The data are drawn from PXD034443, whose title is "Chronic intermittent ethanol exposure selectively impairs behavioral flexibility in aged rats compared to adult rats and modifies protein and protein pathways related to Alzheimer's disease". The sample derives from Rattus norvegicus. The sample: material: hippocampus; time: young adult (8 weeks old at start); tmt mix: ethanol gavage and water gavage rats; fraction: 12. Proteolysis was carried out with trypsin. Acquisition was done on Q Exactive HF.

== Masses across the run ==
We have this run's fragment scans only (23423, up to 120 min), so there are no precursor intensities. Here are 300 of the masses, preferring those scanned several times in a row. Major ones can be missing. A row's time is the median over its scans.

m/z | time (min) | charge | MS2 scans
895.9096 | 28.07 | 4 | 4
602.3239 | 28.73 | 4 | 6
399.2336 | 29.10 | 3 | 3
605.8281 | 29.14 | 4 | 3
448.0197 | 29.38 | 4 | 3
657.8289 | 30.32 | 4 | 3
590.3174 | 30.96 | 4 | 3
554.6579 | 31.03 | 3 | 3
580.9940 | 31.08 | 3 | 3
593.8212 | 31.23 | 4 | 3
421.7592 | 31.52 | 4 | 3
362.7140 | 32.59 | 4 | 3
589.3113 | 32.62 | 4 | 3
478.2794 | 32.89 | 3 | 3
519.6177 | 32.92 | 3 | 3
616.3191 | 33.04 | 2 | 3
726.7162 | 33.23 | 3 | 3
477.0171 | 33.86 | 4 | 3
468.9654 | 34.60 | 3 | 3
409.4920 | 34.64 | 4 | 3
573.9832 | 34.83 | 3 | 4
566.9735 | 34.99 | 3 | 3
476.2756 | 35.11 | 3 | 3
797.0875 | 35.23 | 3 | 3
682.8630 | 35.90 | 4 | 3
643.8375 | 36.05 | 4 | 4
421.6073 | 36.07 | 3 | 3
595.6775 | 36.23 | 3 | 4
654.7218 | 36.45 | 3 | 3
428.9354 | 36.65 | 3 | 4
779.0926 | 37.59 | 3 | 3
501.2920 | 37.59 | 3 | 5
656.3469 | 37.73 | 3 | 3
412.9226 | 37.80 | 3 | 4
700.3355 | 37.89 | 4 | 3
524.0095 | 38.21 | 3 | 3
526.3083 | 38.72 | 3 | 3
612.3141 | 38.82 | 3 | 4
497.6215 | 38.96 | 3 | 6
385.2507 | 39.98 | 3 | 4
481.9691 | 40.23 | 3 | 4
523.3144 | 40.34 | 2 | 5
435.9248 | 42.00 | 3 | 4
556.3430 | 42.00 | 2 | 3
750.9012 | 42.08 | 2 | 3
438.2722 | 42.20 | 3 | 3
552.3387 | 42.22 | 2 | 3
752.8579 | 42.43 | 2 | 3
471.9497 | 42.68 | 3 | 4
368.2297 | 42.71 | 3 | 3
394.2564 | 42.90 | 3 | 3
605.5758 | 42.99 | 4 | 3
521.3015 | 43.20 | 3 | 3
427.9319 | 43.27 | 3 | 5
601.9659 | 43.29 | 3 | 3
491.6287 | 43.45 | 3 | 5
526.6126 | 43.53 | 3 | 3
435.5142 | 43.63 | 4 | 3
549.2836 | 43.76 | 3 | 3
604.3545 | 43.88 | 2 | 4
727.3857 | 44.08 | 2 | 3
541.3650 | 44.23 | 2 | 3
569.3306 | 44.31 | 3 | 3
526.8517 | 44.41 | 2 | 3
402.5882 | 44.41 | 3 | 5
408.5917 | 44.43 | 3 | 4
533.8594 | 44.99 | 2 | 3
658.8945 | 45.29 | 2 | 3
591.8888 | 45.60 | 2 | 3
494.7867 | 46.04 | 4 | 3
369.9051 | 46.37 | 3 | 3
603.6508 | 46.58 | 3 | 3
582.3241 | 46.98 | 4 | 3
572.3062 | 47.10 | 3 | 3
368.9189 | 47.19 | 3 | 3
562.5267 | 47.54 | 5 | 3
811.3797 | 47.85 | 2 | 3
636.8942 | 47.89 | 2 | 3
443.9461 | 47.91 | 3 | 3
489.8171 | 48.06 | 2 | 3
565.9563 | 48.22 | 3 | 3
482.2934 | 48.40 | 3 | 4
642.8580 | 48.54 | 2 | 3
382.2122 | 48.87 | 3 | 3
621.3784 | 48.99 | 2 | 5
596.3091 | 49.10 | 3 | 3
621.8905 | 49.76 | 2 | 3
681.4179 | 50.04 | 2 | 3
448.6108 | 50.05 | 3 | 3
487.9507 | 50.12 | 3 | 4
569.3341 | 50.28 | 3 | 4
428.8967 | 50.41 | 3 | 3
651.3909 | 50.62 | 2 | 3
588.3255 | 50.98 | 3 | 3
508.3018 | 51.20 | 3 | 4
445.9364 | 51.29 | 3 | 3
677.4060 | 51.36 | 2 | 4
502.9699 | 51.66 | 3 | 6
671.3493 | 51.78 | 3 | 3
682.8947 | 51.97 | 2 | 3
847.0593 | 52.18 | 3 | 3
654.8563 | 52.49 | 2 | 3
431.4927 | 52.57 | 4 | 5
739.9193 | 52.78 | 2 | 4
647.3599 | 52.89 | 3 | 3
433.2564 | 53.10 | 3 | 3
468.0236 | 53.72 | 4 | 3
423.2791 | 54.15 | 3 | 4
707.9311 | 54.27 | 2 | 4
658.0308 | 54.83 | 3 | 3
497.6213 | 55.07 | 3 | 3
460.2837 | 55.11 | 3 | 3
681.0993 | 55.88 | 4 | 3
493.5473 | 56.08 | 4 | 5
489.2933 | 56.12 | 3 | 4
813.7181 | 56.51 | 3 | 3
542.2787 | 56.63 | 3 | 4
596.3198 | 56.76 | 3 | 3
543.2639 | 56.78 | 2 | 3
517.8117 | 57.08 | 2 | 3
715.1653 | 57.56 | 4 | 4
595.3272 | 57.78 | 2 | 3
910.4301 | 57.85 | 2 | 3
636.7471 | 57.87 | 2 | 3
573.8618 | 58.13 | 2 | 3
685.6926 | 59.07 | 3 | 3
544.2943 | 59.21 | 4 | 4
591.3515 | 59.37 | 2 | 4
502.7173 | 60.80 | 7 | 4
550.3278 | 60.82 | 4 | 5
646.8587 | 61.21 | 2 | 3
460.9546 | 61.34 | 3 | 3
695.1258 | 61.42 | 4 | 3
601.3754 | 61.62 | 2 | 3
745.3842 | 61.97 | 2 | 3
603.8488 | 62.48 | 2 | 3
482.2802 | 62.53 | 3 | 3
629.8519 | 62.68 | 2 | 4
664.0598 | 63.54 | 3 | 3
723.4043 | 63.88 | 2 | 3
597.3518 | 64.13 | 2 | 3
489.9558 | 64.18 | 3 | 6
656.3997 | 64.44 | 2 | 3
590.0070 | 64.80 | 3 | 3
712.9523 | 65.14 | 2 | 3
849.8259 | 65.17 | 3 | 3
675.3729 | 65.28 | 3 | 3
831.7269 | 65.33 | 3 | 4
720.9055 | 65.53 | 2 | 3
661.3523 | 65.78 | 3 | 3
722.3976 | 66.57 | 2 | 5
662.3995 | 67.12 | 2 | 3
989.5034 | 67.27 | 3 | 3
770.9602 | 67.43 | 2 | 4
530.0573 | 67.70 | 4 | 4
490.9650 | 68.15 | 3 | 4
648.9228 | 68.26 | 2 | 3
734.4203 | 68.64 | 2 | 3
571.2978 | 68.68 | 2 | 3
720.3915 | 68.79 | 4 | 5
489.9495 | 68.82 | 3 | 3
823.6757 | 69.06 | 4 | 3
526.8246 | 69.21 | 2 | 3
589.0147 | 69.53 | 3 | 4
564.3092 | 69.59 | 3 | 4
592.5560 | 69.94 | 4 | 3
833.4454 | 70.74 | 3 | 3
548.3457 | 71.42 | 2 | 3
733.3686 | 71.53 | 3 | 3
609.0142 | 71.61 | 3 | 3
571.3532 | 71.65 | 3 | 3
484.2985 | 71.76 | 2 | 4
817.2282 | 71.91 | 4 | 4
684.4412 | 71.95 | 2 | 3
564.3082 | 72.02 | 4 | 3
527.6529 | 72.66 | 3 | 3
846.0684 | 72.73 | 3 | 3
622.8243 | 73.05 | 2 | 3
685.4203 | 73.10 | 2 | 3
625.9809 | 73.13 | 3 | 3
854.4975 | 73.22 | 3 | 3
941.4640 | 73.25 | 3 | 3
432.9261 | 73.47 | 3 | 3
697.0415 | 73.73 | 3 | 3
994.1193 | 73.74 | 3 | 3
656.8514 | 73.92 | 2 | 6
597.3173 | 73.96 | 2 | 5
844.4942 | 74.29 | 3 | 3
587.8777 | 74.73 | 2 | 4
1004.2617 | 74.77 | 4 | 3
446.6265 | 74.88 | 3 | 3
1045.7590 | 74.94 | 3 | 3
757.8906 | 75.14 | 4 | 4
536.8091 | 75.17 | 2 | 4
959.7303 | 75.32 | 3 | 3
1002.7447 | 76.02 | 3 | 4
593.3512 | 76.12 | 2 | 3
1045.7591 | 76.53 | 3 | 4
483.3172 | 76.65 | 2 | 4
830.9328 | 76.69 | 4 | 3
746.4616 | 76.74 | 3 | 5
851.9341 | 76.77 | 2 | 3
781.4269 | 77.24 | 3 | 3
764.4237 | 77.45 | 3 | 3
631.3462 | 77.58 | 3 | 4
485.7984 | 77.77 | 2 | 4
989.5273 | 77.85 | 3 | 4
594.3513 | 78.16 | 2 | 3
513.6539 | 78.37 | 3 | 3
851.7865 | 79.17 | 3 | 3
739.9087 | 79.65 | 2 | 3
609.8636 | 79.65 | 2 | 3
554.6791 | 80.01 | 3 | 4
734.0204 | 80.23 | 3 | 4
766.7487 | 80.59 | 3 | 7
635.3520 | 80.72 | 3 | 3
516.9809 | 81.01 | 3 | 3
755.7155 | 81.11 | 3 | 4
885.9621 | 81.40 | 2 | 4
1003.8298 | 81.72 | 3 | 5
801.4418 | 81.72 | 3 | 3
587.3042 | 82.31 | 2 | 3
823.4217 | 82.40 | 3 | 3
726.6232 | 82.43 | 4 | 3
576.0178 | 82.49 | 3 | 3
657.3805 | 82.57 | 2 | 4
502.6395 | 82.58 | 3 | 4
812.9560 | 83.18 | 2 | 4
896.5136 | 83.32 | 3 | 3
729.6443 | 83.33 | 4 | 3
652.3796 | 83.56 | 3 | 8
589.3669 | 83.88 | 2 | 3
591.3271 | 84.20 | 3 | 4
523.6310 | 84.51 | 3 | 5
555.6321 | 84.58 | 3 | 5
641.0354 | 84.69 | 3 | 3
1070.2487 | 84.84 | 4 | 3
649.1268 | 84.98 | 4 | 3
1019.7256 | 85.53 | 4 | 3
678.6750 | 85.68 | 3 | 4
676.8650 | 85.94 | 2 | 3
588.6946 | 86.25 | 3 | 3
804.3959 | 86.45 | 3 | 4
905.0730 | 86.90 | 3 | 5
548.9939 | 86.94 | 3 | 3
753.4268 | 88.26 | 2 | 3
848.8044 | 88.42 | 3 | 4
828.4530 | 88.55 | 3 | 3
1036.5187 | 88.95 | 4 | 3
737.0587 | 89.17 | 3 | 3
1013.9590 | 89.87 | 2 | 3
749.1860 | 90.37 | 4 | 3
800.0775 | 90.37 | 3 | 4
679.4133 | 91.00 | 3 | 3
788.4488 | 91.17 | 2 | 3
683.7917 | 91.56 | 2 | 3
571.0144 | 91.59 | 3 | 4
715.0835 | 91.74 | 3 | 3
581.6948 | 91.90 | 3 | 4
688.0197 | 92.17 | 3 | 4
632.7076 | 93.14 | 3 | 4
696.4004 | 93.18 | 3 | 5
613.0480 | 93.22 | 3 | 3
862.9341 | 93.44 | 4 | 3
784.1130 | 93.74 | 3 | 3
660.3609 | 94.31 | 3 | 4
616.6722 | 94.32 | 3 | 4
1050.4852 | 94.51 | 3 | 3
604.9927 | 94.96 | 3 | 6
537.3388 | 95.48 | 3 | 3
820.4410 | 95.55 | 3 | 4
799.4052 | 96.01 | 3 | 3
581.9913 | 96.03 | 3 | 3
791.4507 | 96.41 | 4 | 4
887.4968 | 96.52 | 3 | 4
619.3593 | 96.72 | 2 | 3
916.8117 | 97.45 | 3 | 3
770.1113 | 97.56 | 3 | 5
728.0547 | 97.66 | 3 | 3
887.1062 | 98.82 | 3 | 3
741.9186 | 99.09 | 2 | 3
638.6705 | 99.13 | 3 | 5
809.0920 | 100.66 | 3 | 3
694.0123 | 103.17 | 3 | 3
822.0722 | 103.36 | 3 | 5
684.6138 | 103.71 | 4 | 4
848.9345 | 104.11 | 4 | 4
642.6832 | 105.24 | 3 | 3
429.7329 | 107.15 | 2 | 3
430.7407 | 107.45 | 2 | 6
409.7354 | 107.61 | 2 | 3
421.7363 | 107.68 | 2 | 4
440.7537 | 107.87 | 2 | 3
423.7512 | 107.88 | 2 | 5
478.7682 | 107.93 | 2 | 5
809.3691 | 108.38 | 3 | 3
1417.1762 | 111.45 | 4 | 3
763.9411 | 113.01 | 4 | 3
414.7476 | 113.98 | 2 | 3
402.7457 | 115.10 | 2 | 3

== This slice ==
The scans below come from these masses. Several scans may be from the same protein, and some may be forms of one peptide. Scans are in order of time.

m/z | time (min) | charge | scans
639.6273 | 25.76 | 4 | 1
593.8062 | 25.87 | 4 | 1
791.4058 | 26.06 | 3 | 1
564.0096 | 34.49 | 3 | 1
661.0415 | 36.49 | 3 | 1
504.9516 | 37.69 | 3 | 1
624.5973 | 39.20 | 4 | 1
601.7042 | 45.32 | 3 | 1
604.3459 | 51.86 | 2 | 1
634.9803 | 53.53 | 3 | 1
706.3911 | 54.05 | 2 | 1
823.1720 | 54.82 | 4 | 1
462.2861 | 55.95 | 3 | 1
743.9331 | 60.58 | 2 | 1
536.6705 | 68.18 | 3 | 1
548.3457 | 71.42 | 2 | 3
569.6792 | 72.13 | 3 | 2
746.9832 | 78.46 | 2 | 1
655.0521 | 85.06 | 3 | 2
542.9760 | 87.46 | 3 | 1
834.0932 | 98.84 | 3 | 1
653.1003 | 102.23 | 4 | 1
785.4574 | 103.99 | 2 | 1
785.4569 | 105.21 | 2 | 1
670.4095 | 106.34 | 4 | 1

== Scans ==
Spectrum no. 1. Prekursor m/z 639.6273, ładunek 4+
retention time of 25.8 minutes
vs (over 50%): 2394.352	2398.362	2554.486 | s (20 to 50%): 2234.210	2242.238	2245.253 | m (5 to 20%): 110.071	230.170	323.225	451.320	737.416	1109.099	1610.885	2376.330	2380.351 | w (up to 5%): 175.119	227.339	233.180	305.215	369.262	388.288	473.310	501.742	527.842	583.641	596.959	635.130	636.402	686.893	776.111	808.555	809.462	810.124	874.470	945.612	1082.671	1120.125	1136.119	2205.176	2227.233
Annotation:
| m/z | ion |
|---|---|
| 451.320 | y1 +K[+304.2071] |
| 686.893 | y6++ |
| 737.416 | y7++ +T |
| 1610.885 | y8 +H |
| 874.470 | y9++ +H |
| 369.262 | b1++ +[+304.2071]-K[+304.2071] |
| 808.555 | b2 +A |
| 945.612 | b3 +H |
| 473.310 | b3++ |
| 1082.671 | b4 +H |
| 635.130 | p-H2O++++ |
| 110.071 | imm H |
| 305.215 | whole tag |
Putative IDs: {"[+304.2071]-K[+304.2071]AHHTAC[+57.0215]K[+304.2071]EEK[+304.2071]": "highly likely"}

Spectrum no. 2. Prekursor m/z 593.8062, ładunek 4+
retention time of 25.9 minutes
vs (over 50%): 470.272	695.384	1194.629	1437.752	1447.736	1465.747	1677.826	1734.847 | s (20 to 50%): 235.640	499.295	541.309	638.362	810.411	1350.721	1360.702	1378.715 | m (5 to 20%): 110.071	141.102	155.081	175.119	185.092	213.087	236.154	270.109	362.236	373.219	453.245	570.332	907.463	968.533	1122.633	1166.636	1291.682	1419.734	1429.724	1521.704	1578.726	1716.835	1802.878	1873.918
Annotation:
| m/z | ion |
|---|---|
| 175.119 | y1 +R |
| 373.219 | y3 +PT |
| 470.272 | y4 +P |
| 235.640 | y4++ |
| 541.309 | y5 +A |
| 638.362 | y6 +P |
| 695.384 | y7 +G |
| 810.411 | y8 +D |
| 907.463 | y9 +P |
| 1802.878 | y18 |
| 1873.918 | y19 +A |
| 362.236 | b1 +[+304.2071]-G |
| 499.295 | b2 +H |
| 570.332 | b3 +A |
| 968.533 | b7 |
| 1194.629 | b9 +PE |
| 1291.682 | b10 +P |
| 1378.715 | b11 +S |
| 1465.747 | b12 +S |
| 1677.826 | b14 +PD |
| 1734.847 | b15 +G |
| 453.245 | y4-NH3 |
| 1360.702 | b11-H2O |
| 1447.736 | b12-H2O |
| 1716.835 | b15-H2O |
| 1166.636 | a9 |
| 1350.721 | a11 |
| 1437.752 | a12 |
| 155.081 | internal GP |
| 185.092 | internal PS |
| 213.087 | internal PD |
| 270.109 | internal PDG |
| 110.071 | imm H |
Putative IDs: {"[+304.2071]-GHAGGQRPEPSSPDGPAPPTR": "almost certain"}

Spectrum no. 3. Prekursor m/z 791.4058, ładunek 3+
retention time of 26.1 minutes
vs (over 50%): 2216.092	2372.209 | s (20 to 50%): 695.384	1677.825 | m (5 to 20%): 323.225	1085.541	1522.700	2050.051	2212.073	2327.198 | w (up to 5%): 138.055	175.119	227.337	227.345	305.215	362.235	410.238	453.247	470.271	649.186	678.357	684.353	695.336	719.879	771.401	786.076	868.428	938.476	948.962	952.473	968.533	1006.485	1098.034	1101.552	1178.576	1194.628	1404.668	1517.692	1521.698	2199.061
Same neutral mass as scan 2, at another charge and at about the same time. The peaks in common include scan 2's b1, b7, b9, b14, y1, y4 and y7.
Annotation:
| m/z | ion |
|---|---|
| 175.119 | y1 +R |
| 470.271 | y4 +PPT |
| 695.384 | y7 +GPA |
| 1178.576 | y12 |
| 1404.668 | y14 +PE |
| 362.235 | b1 +[+304.2071]-G |
| 968.533 | b7 |
| 1194.628 | b9 +PE |
| 1677.825 | b14 |
| 453.247 | y4-NH3 |
| 678.357 | y7-NH3 |
| 2372.209 | p |
| 305.215 | whole tag |
Putative IDs: {"[+304.2071]-GHAGGQRPEPSSPDGPAPPTR": "highly likely"}

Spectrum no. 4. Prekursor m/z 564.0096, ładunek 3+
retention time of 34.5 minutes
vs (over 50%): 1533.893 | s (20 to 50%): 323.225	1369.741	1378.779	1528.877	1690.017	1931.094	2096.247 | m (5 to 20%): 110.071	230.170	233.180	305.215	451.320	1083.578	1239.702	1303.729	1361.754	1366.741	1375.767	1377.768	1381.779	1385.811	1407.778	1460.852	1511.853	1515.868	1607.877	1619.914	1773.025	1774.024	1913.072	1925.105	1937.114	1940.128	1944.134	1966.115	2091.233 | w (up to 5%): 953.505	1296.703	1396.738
Annotation:
| m/z | ion |
|---|---|
| 451.320 | y1 +K[+304.2071] |
| 953.505 | y6 |
| 1239.702 | b6 |
| 1690.017 | p |
| 305.215 | whole tag |
Putative IDs: {"[+304.2071]-K[+304.2071]AAC[+57.0215]AEK[+304.2071]": "highly likely"}

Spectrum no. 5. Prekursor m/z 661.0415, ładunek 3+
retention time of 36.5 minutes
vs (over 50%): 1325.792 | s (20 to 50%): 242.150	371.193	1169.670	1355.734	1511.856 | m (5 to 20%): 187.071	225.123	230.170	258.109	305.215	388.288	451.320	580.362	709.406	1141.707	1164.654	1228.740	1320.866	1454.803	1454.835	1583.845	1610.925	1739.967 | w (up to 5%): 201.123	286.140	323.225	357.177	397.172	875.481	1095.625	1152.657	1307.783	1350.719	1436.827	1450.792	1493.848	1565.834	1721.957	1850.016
Annotation:
| m/z | ion |
|---|---|
| 451.320 | y1 +K[+304.2071] |
| 580.362 | y2 +E |
| 709.406 | y3 +E |
| 1141.707 | y4 +K[+304.2071] |
| 1228.740 | y5 +S |
| 1325.792 | y6 +P |
| 1454.835 | y7 +E |
| 1511.856 | y8 +G |
| 1610.925 | y9 +V |
| 1739.967 | y10 +E |
| 242.150 | b2 +IQ |
| 371.193 | b3 +E |
| 1307.783 | y6-H2O |
| 1436.827 | y7-H2O |
| 1493.848 | y8-H2O |
| 1721.957 | y10-H2O |
| 1850.016 | y11-H2O |
| 225.123 | b2-NH3 |
| 187.071 | internal GE |
| 258.109 | internal QE |
| 286.140 | internal EVG |
| 357.177 | internal QEV |
| 875.481 | internal PSK[+304.2071]EE |
| 305.215 | whole tag |
Putative IDs: {"IQEVGEPSK[+304.2071]EEK[+304.2071]": "almost certain"}

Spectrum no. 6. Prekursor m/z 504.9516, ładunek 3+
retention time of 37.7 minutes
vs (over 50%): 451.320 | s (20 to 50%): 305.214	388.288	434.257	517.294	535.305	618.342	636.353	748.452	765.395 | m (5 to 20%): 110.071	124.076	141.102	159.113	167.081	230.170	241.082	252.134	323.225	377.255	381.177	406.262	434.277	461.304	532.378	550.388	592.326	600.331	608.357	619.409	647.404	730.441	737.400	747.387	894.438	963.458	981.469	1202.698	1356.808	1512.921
Annotation: none made
Putative IDs: no peptide assigned

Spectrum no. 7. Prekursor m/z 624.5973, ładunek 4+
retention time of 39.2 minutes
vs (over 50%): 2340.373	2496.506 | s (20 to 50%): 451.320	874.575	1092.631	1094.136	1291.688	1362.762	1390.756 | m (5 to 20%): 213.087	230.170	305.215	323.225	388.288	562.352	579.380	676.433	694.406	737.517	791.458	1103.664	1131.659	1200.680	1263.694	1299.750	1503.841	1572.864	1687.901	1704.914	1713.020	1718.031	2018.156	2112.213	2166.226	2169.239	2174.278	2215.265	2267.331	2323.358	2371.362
Annotation:
| m/z | ion |
|---|---|
| 451.320 | y1 +K[+304.2071] |
| 579.380 | y2 +Q |
| 694.406 | y3 +D |
| 791.458 | y4 +P |
| 737.517 | b1 +[+304.2071]-K[+304.2071] |
| 874.575 | b2 +H |
| 1131.659 | b4 +PC[+57.0215] |
| 1291.688 | b5 +C[+57.0215] |
| 1390.756 | b6 +V |
| 1503.841 | b7 +L |
| 1704.914 | b9 +SN |
| 562.352 | y2-NH3 |
| 1572.864 | b8-H2O |
| 1687.901 | b9-NH3 |
| 1103.664 | a4 |
| 1263.694 | a5 |
| 1362.762 | a6 |
| 305.215 | whole tag |
Putative IDs: {"[+304.2071]-K[+304.2071]HPC[+57.0215]C[+57.0215]VLSNPDQK[+304.2071]": "almost certain"}

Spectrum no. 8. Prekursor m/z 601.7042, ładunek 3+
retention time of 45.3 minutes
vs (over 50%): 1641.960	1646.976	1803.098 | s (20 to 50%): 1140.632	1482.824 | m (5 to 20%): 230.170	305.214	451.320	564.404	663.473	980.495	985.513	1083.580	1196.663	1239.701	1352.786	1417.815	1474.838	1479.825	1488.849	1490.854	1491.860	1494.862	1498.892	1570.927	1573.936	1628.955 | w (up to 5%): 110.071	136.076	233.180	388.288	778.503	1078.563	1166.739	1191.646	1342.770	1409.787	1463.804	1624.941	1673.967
Annotation:
| m/z | ion |
|---|---|
| 451.320 | y1 +K[+304.2071] |
| 564.404 | y2 +L |
| 663.473 | y3 +V |
| 778.503 | y4 +D |
| 1140.632 | b4 |
| 1239.701 | b5 +V |
| 1352.786 | b6 +L |
| 1803.098 | p |
| 305.214 | whole tag |
Putative IDs: {"[+304.2071]-C[+57.0215]K[+304.2071]QDVLK[+304.2071]": "almost certain"}

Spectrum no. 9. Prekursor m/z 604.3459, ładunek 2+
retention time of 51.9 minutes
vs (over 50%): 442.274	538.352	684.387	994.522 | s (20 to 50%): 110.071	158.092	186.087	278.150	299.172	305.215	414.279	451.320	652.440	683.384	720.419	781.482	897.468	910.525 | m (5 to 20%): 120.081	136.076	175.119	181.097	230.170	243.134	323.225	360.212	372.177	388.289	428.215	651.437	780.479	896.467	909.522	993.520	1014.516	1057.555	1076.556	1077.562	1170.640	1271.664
Annotation:
| m/z | ion |
|---|---|
| 451.320 | y1 +K[+304.2071] |
| 538.352 | y2 +S |
| 651.437 | y3 +L |
| 780.479 | y4 +E |
| 909.522 | y5 +E |
| 186.087 | b2 +NA |
| 299.172 | b3 +L |
| 428.215 | b4 +E |
| 158.092 | a2 |
| 372.177 | internal LEE |
| 305.215 | whole tag |
Putative IDs: {"NALEELSK[+304.2071]": "almost certain"}

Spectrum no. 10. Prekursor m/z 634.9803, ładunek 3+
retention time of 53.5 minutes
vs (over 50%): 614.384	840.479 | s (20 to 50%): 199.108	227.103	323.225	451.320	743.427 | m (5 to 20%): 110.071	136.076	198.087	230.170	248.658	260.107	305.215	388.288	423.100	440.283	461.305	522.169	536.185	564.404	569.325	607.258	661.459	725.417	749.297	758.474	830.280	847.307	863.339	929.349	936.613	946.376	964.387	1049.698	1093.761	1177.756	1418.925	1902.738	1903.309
Annotation:
| m/z | ion |
|---|---|
| 451.320 | y1 +K[+304.2071] |
| 614.384 | y2 +Y |
| 743.427 | y3 +E |
| 840.479 | y4 +P |
| 260.107 | b2 +VC[+57.0215] |
| 522.169 | b4 +M[+15.9949]D |
| 749.297 | b6 +LN |
| 863.339 | b7 +N |
| 964.387 | b8 +T |
| 725.417 | y3-H2O |
| 946.376 | b8-H2O |
| 199.108 | internal PE-CO |
| 227.103 | internal PE |
| 423.100 | internal C[+57.0215]M[+15.9949]D |
| 536.185 | internal C[+57.0215]M[+15.9949]DL |
| 136.076 | imm Y |
| 305.215 | whole tag |
Putative IDs: {"VC[+57.0215]M[+15.9949]DLNNTVPEYK[+304.2071]": "almost certain"}

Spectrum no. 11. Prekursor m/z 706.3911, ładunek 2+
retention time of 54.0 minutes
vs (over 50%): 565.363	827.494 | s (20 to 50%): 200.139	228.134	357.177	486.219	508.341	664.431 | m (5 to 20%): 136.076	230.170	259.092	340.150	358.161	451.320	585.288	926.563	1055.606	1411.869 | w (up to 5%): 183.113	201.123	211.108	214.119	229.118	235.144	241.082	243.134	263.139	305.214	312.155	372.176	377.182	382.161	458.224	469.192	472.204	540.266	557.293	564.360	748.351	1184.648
Annotation:
| m/z | ion |
|---|---|
| 451.320 | y1 +K[+304.2071] |
| 508.341 | y2 +G |
| 565.363 | y3 +G |
| 664.431 | y4 +V |
| 827.494 | y5 +Y |
| 926.563 | y6 +V |
| 1055.606 | y7 +E |
| 1184.648 | y8 +E |
| 228.134 | b2 +NI |
| 357.177 | b3 +E |
| 486.219 | b4 +E |
| 585.288 | b5 +V |
| 748.351 | b6 +Y |
| 211.108 | b2-NH3 |
| 340.150 | b3-NH3 |
| 469.192 | b4-NH3 |
| 200.139 | a2 |
| 458.224 | a4 |
| 557.293 | a5 |
| 201.123 | internal EV-CO |
| 214.119 | internal VGG |
| 229.118 | internal EV |
| 235.144 | internal VY-CO |
| 241.082 | internal EE-H2O |
| 243.134 | internal IE |
| 259.092 | internal EE |
| 263.139 | internal VY |
| 358.161 | internal EEV |
| 372.176 | internal IEE |
| 377.182 | internal YVGG |
| 136.076 | imm Y |
| 305.214 | whole tag |
Putative IDs: {"NIEEVYVGGK[+304.2071]": "almost certain"}

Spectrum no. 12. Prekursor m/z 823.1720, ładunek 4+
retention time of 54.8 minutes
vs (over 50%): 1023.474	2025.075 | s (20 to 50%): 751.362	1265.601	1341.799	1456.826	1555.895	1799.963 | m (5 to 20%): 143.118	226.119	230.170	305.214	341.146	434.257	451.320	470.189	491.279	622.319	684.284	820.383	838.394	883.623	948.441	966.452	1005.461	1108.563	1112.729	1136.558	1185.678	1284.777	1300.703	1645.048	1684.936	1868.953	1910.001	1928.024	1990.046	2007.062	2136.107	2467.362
Annotation:
| m/z | ion |
|---|---|
| 451.320 | y1 +K[+304.2071] |
| 883.623 | y2 +K[+304.2071] |
| 1112.729 | y4 +TQ |
| 1284.777 | y6 +GD |
| 1341.799 | y7 +G |
| 1456.826 | y8 +D |
| 1555.895 | y9 +V |
| 1684.936 | y10 +E |
| 1799.963 | y11 +D |
| 1928.024 | y12 +Q |
| 2025.075 | y13 +P |
| 434.257 | b1 +[+304.2071]-E |
| 491.279 | b2 +G |
| 622.319 | b3 +M |
| 751.362 | b4 +E |
| 838.394 | b5 +S |
| 966.452 | b6 +Q |
| 1023.474 | b7 +G |
| 1136.558 | b8 +L |
| 1265.601 | b9 +E |
| 1910.001 | y12-H2O |
| 2007.062 | y13-H2O |
| 2136.107 | y14-H2O |
| 820.383 | b5-H2O |
| 948.441 | b6-H2O |
| 1005.461 | b7-H2O |
| 1108.563 | a8 |
| 226.119 | internal PQ |
| 341.146 | internal PQD |
| 470.189 | internal EPQD |
| 684.284 | internal PQDEVD |
| 305.214 | whole tag |
Putative IDs: {"[+304.2071]-EGMESQGLEPQDEVDGGDTQK[+304.2071]K[+304.2071]": "almost certain"}

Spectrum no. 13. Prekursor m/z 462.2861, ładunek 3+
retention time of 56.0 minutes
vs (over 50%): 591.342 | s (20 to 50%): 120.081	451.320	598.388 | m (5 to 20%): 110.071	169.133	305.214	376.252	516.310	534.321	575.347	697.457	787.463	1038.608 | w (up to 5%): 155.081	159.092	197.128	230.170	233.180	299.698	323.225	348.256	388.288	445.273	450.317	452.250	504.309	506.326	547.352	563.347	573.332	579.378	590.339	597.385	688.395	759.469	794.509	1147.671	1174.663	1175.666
Annotation:
| m/z | ion |
|---|---|
| 451.320 | y1 +K[+304.2071] |
| 598.388 | y2 +F |
| 299.698 | y2++ |
| 697.457 | y3 +V |
| 794.509 | y4 +P |
| 376.252 | b1 +[+304.2071]-A |
| 534.321 | b3 +SA |
| 591.342 | b4 +G |
| 688.395 | b5 +P |
| 787.463 | b6 +V |
| 445.273 | b2-H2O |
| 516.310 | b3-H2O |
| 573.332 | b4-H2O |
| 348.256 | a1 |
| 506.326 | a3 |
| 563.347 | a4 |
| 759.469 | a6 |
| 155.081 | internal GP |
| 169.133 | internal PV-CO |
| 197.128 | internal PV |
| 120.081 | imm F |
| 305.214 | whole tag |
Putative IDs: {"[+304.2071]-ASAGPVFK[+304.2071]": "almost certain"}

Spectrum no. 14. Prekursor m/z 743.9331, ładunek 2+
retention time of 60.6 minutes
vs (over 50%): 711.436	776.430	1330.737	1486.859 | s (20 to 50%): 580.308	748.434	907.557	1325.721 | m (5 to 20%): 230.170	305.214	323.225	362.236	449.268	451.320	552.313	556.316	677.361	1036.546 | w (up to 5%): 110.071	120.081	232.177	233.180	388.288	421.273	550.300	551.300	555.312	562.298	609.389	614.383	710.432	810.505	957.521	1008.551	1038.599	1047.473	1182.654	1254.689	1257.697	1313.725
Annotation:
| m/z | ion |
|---|---|
| 451.320 | y1 +K[+304.2071] |
| 614.383 | y2 +Y |
| 711.436 | y3 +P |
| 810.505 | y4 +V |
| 907.557 | y5 +P |
| 1038.599 | y6 +M |
| 362.236 | b1 +[+304.2071]-G |
| 449.268 | b2 +S |
| 580.308 | b3 +M |
| 677.361 | b4 +P |
| 776.430 | b5 +V |
| 1036.546 | b7 +PY |
| 562.298 | b3-H2O |
| 421.273 | a2 |
| 552.313 | a3 |
| 748.434 | a5 |
| 1008.551 | a7 |
| 1486.859 | p |
| 305.214 | whole tag |
Putative IDs: {"[+304.2071]-GSMPVPYK[+304.2071]": "almost certain"}

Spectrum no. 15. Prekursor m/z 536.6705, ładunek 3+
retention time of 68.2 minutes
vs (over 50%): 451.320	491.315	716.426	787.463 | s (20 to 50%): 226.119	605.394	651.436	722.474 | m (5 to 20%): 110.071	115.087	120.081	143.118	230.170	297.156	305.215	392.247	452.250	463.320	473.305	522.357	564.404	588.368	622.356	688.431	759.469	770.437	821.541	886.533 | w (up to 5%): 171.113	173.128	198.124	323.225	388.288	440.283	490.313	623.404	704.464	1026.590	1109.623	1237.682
Annotation:
| m/z | ion |
|---|---|
| 451.320 | y1 +K[+304.2071] |
| 564.404 | y2 +L |
| 651.436 | y3 +S |
| 722.474 | y4 +A |
| 821.541 | y5 +V |
| 392.247 | b1 +[+304.2071]-S |
| 491.315 | b2 +V |
| 588.368 | b3 +P |
| 716.426 | b4 +Q |
| 787.463 | b5 +A |
| 886.533 | b6 +V |
| 704.464 | y4-H2O |
| 473.305 | b2-H2O |
| 770.437 | b5-NH3 |
| 1026.590 | b8-H2O |
| 463.320 | a2 |
| 688.431 | a4 |
| 759.469 | a5 |
| 143.118 | internal AV-CO |
| 171.113 | internal AV |
| 198.124 | internal PQ-CO |
| 226.119 | internal PQ |
| 297.156 | internal PQA |
| 305.215 | whole tag |
Putative IDs: {"[+304.2071]-SVPQAVASLK[+304.2071]": "almost certain"}

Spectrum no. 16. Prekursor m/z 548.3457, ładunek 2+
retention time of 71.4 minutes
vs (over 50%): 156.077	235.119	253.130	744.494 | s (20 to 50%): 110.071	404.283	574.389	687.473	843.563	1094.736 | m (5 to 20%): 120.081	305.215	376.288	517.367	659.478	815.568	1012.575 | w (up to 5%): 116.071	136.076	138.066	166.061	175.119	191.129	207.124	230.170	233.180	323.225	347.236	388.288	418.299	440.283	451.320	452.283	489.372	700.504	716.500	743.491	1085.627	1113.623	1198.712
Annotation:
| m/z | ion |
|---|---|
| 156.077 | y1 +H |
| 253.130 | y2 +P |
| 404.283 | b1 +[+304.2071]-V |
| 517.367 | b2 +I |
| 574.389 | b3 +G |
| 687.473 | b4 +L |
| 744.494 | b5 +G |
| 843.563 | b6 +V |
| 138.066 | y1-H2O |
| 235.119 | y2-H2O |
| 376.288 | a1 |
| 489.372 | a2 |
| 659.478 | a4 |
| 716.500 | a5 |
| 815.568 | a6 |
| 110.071 | imm H |
| 305.215 | whole tag |
Putative IDs: {"[+304.2071]-VIGLGVPH": "almost certain"}

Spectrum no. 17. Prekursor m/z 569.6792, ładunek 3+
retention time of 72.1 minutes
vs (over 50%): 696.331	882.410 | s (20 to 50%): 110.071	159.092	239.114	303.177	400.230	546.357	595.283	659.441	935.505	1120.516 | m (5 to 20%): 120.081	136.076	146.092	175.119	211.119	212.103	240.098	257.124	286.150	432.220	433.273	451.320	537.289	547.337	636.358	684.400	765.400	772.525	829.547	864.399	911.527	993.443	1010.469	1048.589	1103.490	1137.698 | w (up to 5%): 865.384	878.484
Annotation:
| m/z | ion |
|---|---|
| 175.119 | y1 +R |
| 303.177 | y3 +AG |
| 400.230 | y4 +P |
| 537.289 | y5 +H |
| 636.358 | y6 +V |
| 765.400 | y7 +E |
| 878.484 | y8 +L |
| 935.505 | y9 +G |
| 1048.589 | y10 +I |
| 433.273 | b2 +[+304.2071]-GA |
| 546.357 | b3 +L |
| 659.441 | b4 +I |
| 772.525 | b5 +I |
| 829.547 | b6 +G |
| 286.150 | y3-NH3 |
| 110.071 | imm H |
Putative IDs: {"[+304.2071]-GALIIGLEVHPAGR": "almost certain"}

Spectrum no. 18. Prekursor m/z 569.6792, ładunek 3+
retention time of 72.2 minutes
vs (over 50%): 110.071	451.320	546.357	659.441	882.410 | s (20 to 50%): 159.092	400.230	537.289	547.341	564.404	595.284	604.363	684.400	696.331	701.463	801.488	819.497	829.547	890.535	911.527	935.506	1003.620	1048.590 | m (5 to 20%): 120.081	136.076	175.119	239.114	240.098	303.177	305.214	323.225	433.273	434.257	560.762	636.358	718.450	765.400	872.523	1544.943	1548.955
Same precursor as scan 17 and at about the same time. The peaks in common include scan 17's y1, y3, y4, y5, y6, y7, y9 and y10.
Annotation:
| m/z | ion |
|---|---|
| 175.119 | y1 +R |
| 303.177 | y3 +AG |
| 400.230 | y4 +P |
| 537.289 | y5 +H |
| 636.358 | y6 +V |
| 765.400 | y7 +E |
| 935.506 | y9 +GL |
| 1048.590 | y10 +I |
| 433.273 | b2 +[+304.2071]-GA |
| 546.357 | b3 +L |
| 659.441 | b4 +I |
| 829.547 | b6 +IG |
| 110.071 | imm H |
| 305.214 | whole tag |
Putative IDs: {"[+304.2071]-GALIIGLEVHPAGR": "almost certain"}

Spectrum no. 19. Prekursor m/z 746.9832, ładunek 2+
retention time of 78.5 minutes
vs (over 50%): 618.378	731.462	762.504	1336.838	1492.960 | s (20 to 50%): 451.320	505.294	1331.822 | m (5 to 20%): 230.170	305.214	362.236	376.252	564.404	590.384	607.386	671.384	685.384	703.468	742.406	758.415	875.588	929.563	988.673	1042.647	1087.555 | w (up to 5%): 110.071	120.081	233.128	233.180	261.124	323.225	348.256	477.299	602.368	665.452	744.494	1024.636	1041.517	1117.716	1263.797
Annotation:
| m/z | ion |
|---|---|
| 451.320 | y1 +K[+304.2071] |
| 564.404 | y2 +I |
| 665.452 | y3 +T |
| 762.504 | y4 +P |
| 875.588 | y5 +L |
| 988.673 | y6 +L |
| 1117.716 | y7 +E |
| 376.252 | b1 +[+304.2071]-A |
| 505.294 | b2 +E |
| 618.378 | b3 +L |
| 731.462 | b4 +L |
| 929.563 | b6 +PT |
| 1042.647 | b7 +I |
| 744.494 | y4-H2O |
| 1024.636 | b7-H2O |
| 348.256 | a1 |
| 477.299 | a2 |
| 590.384 | a3 |
| 703.468 | a4 |
| 1492.960 | p |
| 305.214 | whole tag |
Putative IDs: {"[+304.2071]-AELLPTIK[+304.2071]": "almost certain"}

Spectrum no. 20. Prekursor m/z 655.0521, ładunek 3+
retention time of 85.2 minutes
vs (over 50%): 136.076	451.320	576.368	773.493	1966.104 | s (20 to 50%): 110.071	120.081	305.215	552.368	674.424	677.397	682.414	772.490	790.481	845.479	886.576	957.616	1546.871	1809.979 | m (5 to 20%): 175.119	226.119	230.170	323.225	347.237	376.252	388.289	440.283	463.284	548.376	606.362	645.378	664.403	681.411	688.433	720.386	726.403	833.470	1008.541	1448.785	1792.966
Annotation:
| m/z | ion |
|---|---|
| 451.320 | y1 +K[+304.2071] |
| 552.368 | y2 +T |
| 681.411 | y3 +E |
| 376.252 | b1 +[+304.2071]-A |
| 463.284 | b2 +S |
| 576.368 | b3 +I |
| 772.490 | b5 +PV |
| 548.376 | a3 |
| 136.076 | imm Y |
| 305.215 | whole tag |
Putative IDs: {"[+304.2071]-ASIPVIAYYETK[+304.2071]": "almost certain"}

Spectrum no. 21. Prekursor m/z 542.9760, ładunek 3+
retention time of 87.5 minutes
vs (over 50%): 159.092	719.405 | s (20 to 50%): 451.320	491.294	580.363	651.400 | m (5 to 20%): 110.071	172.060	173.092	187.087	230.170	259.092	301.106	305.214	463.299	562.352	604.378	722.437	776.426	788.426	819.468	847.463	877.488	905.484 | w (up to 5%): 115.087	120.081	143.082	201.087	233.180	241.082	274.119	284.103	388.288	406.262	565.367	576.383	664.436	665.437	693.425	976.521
Annotation:
| m/z | ion |
|---|---|
| 451.320 | y1 +K[+304.2071] |
| 580.363 | y2 +E |
| 651.400 | y3 +A |
| 722.437 | y4 +A |
| 491.294 | b1 +[+304.2071]-W |
| 604.378 | b2 +L |
| 719.405 | b3 +D |
| 905.484 | b4 +W |
| 976.521 | b5 +A |
| 562.352 | y2-H2O |
| 463.299 | a1 |
| 576.383 | a2 |
| 877.488 | a4 |
| 115.087 | internal AA-CO |
| 143.082 | internal AA |
| 173.092 | internal AE-CO |
| 201.087 | internal AE |
| 159.092 | imm W |
| 305.214 | whole tag |
Putative IDs: {"[+304.2071]-WLDWAAEK[+304.2071]": "almost certain"}

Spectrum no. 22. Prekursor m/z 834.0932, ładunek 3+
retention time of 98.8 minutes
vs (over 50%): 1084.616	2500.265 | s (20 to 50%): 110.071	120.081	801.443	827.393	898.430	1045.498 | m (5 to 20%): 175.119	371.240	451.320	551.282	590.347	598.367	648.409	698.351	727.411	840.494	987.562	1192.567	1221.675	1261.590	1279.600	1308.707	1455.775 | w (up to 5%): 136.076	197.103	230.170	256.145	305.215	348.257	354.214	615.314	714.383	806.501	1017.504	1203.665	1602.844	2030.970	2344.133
Annotation:
| m/z | ion |
|---|---|
| 175.119 | y1 +R |
| 371.240 | y3 +PV |
| 598.367 | y5 +QV |
| 727.411 | y6 +E |
| 840.494 | y7 +L |
| 987.562 | y8 +F |
| 1084.616 | y9 +P |
| 1221.675 | y10 +H |
| 1308.707 | y11 +S |
| 1455.775 | y12 +F |
| 1602.844 | y13 +F |
| 551.282 | b2 +[+304.2071]-MD |
| 698.351 | b3 +F |
| 827.393 | b4 +E |
| 898.430 | b5 +A |
| 1045.498 | b6 +F |
| 1192.567 | b7 +F |
| 1279.600 | b8 +S |
| 2030.970 | b14 |
| 354.214 | y3-NH3 |
| 1203.665 | y10-H2O |
| 1261.590 | b8-H2O |
| 1017.504 | a6 |
| 2500.265 | p |
| 615.314 | internal PFLEQ |
| 714.383 | internal PFLEQV |
| 110.071 | imm H |
| 120.081 | imm F |
| 305.215 | whole tag |
Putative IDs: {"[+304.2071]-MDFEAFFSHPFLEQVPVR": "almost certain"}

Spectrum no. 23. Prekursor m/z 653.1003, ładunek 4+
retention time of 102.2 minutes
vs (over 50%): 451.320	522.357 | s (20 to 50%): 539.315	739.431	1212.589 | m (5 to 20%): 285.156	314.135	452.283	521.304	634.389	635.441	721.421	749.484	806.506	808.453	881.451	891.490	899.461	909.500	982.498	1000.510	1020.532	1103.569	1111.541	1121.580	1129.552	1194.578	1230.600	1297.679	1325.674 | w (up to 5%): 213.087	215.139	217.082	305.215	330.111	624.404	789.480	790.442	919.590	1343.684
Annotation:
| m/z | ion |
|---|---|
| 451.320 | y1 +K[+304.2071] |
| 522.357 | y2 +A |
| 635.441 | y3 +I |
| 749.484 | y4 +N |
| 806.506 | y5 +G |
| 919.590 | y6 +L |
| 452.283 | b1 +[+304.2071]-F |
| 539.315 | b2 +S |
| 739.431 | b4 +LS |
| 899.461 | b5 +C[+57.0215] |
| 1000.510 | b6 +T |
| 1129.552 | b7 +E |
| 1230.600 | b8 +T |
| 1343.684 | b9 +L |
| 789.480 | y5-NH3 |
| 521.304 | b2-H2O |
| 634.389 | b3-H2O |
| 721.421 | b4-H2O |
| 881.451 | b5-H2O |
| 982.498 | b6-H2O |
| 1111.541 | b7-H2O |
| 1212.589 | b8-H2O |
| 1325.674 | b9-H2O |
| 624.404 | a3 |
| 215.139 | internal TL |
| 217.082 | internal SE |
| 285.156 | internal LGN |
| 305.215 | whole tag |
Putative IDs: {"[+304.2071]-FSLSC[+57.0215]TETLMSELGNIAK[+304.2071]": "almost certain"}

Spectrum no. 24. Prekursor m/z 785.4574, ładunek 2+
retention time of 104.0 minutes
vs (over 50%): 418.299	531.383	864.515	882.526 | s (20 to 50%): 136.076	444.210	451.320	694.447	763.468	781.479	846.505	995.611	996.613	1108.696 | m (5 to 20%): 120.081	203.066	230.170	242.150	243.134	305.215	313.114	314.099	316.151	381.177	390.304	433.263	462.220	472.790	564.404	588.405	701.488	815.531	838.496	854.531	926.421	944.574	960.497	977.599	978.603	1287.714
Annotation:
| m/z | ion |
|---|---|
| 462.220 | y4 |
| 418.299 | b1 +[+304.2071]-I |
| 531.383 | b2 +I |
| 694.447 | b3 +Y |
| 781.479 | b4 +S |
| 882.526 | b5 +T |
| 995.611 | b6 +L |
| 1108.696 | b7 +L |
| 316.151 | y3-H2O |
| 444.210 | y4-H2O |
| 763.468 | b4-H2O |
| 864.515 | b5-H2O |
| 977.599 | b6-H2O |
| 390.304 | a1 |
| 854.531 | a5 |
| 203.066 | internal N[+0.9840]S |
| 242.150 | internal LQ |
| 136.076 | imm Y |
| 305.215 | whole tag |
Putative IDs: {"[+304.2071]-IIYSTLLQN[+0.9840]SI": "highly likely", "[+304.2071]-IIYSTLLQ[+0.9840]NSI": "less likely"}

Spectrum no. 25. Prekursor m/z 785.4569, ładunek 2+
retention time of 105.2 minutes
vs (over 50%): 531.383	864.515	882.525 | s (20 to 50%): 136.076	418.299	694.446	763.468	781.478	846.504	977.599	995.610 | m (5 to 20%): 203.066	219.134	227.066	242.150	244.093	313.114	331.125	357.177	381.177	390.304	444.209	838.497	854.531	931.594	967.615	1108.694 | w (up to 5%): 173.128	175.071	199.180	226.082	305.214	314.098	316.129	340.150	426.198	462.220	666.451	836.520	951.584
The same precursor as scan 24. Recurring here: scan 24's b1, b2, b3, b4, b5, b6, b7 and y4.
Annotation:
| m/z | ion |
|---|---|
| 219.134 | y2 +SI |
| 462.220 | y4 +QN[+0.9840] |
| 418.299 | b1 +[+304.2071]-I |
| 531.383 | b2 +I |
| 694.446 | b3 +Y |
| 781.478 | b4 +S |
| 882.525 | b5 +T |
| 995.610 | b6 +L |
| 1108.694 | b7 +L |
| 444.209 | y4-H2O |
| 763.468 | b4-H2O |
| 864.515 | b5-H2O |
| 977.599 | b6-H2O |
| 390.304 | a1 |
| 666.451 | a3 |
| 854.531 | a5 |
| 967.615 | a6 |
| 175.071 | internal N[+0.9840]S-CO |
| 203.066 | internal N[+0.9840]S |
| 242.150 | internal LQ |
| 244.093 | internal QN[+0.9840] |
| 313.114 | internal QN[+0.9840]S-H2O |
| 331.125 | internal QN[+0.9840]S |
| 357.177 | internal LQN[+0.9840] |
| 136.076 | imm Y |
| 305.214 | whole tag |
Putative IDs: {"[+304.2071]-IIYSTLLQN[+0.9840]SI": "highly likely", "[+304.2071]-IIYSTLLQ[+0.9840]NSI": "less likely"}

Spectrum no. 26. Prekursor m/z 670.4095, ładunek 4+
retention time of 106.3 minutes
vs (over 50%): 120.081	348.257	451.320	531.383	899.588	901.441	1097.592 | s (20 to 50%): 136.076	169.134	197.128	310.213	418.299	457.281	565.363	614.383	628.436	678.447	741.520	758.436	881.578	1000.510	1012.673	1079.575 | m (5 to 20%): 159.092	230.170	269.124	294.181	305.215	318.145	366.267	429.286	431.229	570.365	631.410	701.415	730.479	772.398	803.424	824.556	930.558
Annotation:
| m/z | ion |
|---|---|
| 451.320 | y1 +K[+304.2071] |
| 614.383 | y2 +Y |
| 701.415 | y3 +S |
| 758.436 | y4 +G |
| 1097.592 | y8 |
| 418.299 | b1 +[+304.2071]-I |
| 531.383 | b2 +L |
| 628.436 | b3 +P |
| 741.520 | b4 +L |
| 899.588 | b6 +TG |
| 1012.673 | b7 +I |
| 1079.575 | y8-H2O |
| 824.556 | b5-H2O |
| 881.578 | b6-H2O |
| 169.134 | internal PV-CO |
| 197.128 | internal PV |
| 269.124 | internal PGN |
| 310.213 | internal IPV |
| 457.281 | internal PVLF |
| 570.365 | internal PVLFL |
| 120.081 | imm F |
| 136.076 | imm Y |
| 305.215 | whole tag |
Putative IDs: {"[+304.2071]-ILPLTGIPVLFLPGNAGSYK[+304.2071]": "almost certain"}

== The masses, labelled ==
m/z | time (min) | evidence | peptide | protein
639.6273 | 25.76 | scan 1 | [+304.2071]-K[+304.2071]AHHTAC[+57.0215]K[+304.2071]EEK[+304.2071] | Pacsin2
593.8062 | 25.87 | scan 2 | [+304.2071]-GHAGGQRPEPSSPDGPAPPTR | Rem2
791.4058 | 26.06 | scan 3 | [+304.2071]-GHAGGQRPEPSSPDGPAPPTR | Rem2
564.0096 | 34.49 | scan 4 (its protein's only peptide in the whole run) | [+304.2071]-K[+304.2071]AAC[+57.0215]AEK[+304.2071] | Prrc2c (rests on one peptide)
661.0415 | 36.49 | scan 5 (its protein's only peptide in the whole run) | IQEVGEPSK[+304.2071]EEK[+304.2071] | Sec62 (rests on one peptide)
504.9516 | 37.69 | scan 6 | unassigned | -
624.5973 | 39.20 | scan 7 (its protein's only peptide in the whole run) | [+304.2071]-K[+304.2071]HPC[+57.0215]C[+57.0215]VLSNPDQK[+304.2071] | Nfib (rests on one peptide)
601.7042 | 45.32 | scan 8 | [+304.2071]-C[+57.0215]K[+304.2071]QDVLK[+304.2071] | Pacsin2
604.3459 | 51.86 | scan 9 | NALEELSK[+304.2071] | Pikfyve
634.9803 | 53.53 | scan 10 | VC[+57.0215]M[+15.9949]DLNNTVPEYK[+304.2071] | Gda
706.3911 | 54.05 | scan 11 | NIEEVYVGGK[+304.2071] | Gda
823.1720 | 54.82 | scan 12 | [+304.2071]-EGMESQGLEPQDEVDGGDTQK[+304.2071]K[+304.2071] | Pikfyve
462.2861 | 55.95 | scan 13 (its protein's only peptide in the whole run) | [+304.2071]-ASAGPVFK[+304.2071] | Csdc2 (rests on one peptide)
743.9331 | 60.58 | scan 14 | [+304.2071]-GSMPVPYK[+304.2071] | Rem2
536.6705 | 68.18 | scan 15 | [+304.2071]-SVPQAVASLK[+304.2071] | Pikfyve
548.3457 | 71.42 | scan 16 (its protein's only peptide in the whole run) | [+304.2071]-VIGLGVPH | Slc25a46 (rests on one peptide)
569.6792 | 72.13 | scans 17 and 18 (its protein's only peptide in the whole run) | [+304.2071]-GALIIGLEVHPAGR | Mto1 (rests on one peptide)
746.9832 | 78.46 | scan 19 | [+304.2071]-AELLPTIK[+304.2071] | Pgap1
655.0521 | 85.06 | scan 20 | [+304.2071]-ASIPVIAYYETK[+304.2071] | Ak5
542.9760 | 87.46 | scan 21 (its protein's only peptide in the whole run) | [+304.2071]-WLDWAAEK[+304.2071] | Slc15a2 (rests on one peptide)
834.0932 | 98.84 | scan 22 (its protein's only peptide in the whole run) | [+304.2071]-MDFEAFFSHPFLEQVPVR | Ulk2 (rests on one peptide)
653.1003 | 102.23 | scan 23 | [+304.2071]-FSLSC[+57.0215]TETLMSELGNIAK[+304.2071] | Gda
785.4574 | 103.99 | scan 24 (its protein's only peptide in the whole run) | [+304.2071]-IIYSTLLQN[+0.9840]SI (site uncertain) | Slc25a46 (rests on one peptide)
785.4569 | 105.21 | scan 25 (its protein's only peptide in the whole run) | [+304.2071]-IIYSTLLQN[+0.9840]SI (site uncertain) | Slc25a46 (rests on one peptide)
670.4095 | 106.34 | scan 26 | [+304.2071]-ILPLTGIPVLFLPGNAGSYK[+304.2071] | Pgap1

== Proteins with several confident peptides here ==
- Scans 1 and 8: 2 peptides of Protein kinase C and casein kinase substrate in neurons 2 protein (Pacsin2, Q9QY17). These scans cover residues 157-167 and 197-203 of its 488 residues.
- Scans 2, 3 and 14: 2 peptides of GTP-binding protein REM 2 (Rem2, Q9WTY2). These scans cover residues 68-75 and 285-305 of its 341 residues.
- Scans 9, 12 and 15: 3 peptides of 1-phosphatidylinositol 3-phosphate 5-kinase (Pikfyve, A0A8I5YBG1). These scans cover residues 977-986, 1713-1720 and 1812-1833 of its 2129 residues.
- Scans 10, 11 and 23: 3 peptides of Guanine deaminase (Gda, Q9WTT6). These scans cover residues 169-181, 214-231 and 436-445 of its 454 residues.
- Scans 16, 24 and 25: 2 peptides of Mitochondrial outer membrane protein SLC25A46 (Slc25a46, Q5EB62). These scans cover residues 247-254 and 408-418 of its 418 residues.
- Scans 19 and 26: 2 peptides of GPI inositol-deacylase (Pgap1, Q765A7). These scans cover residues 80-99 and 417-424 of its 922 residues.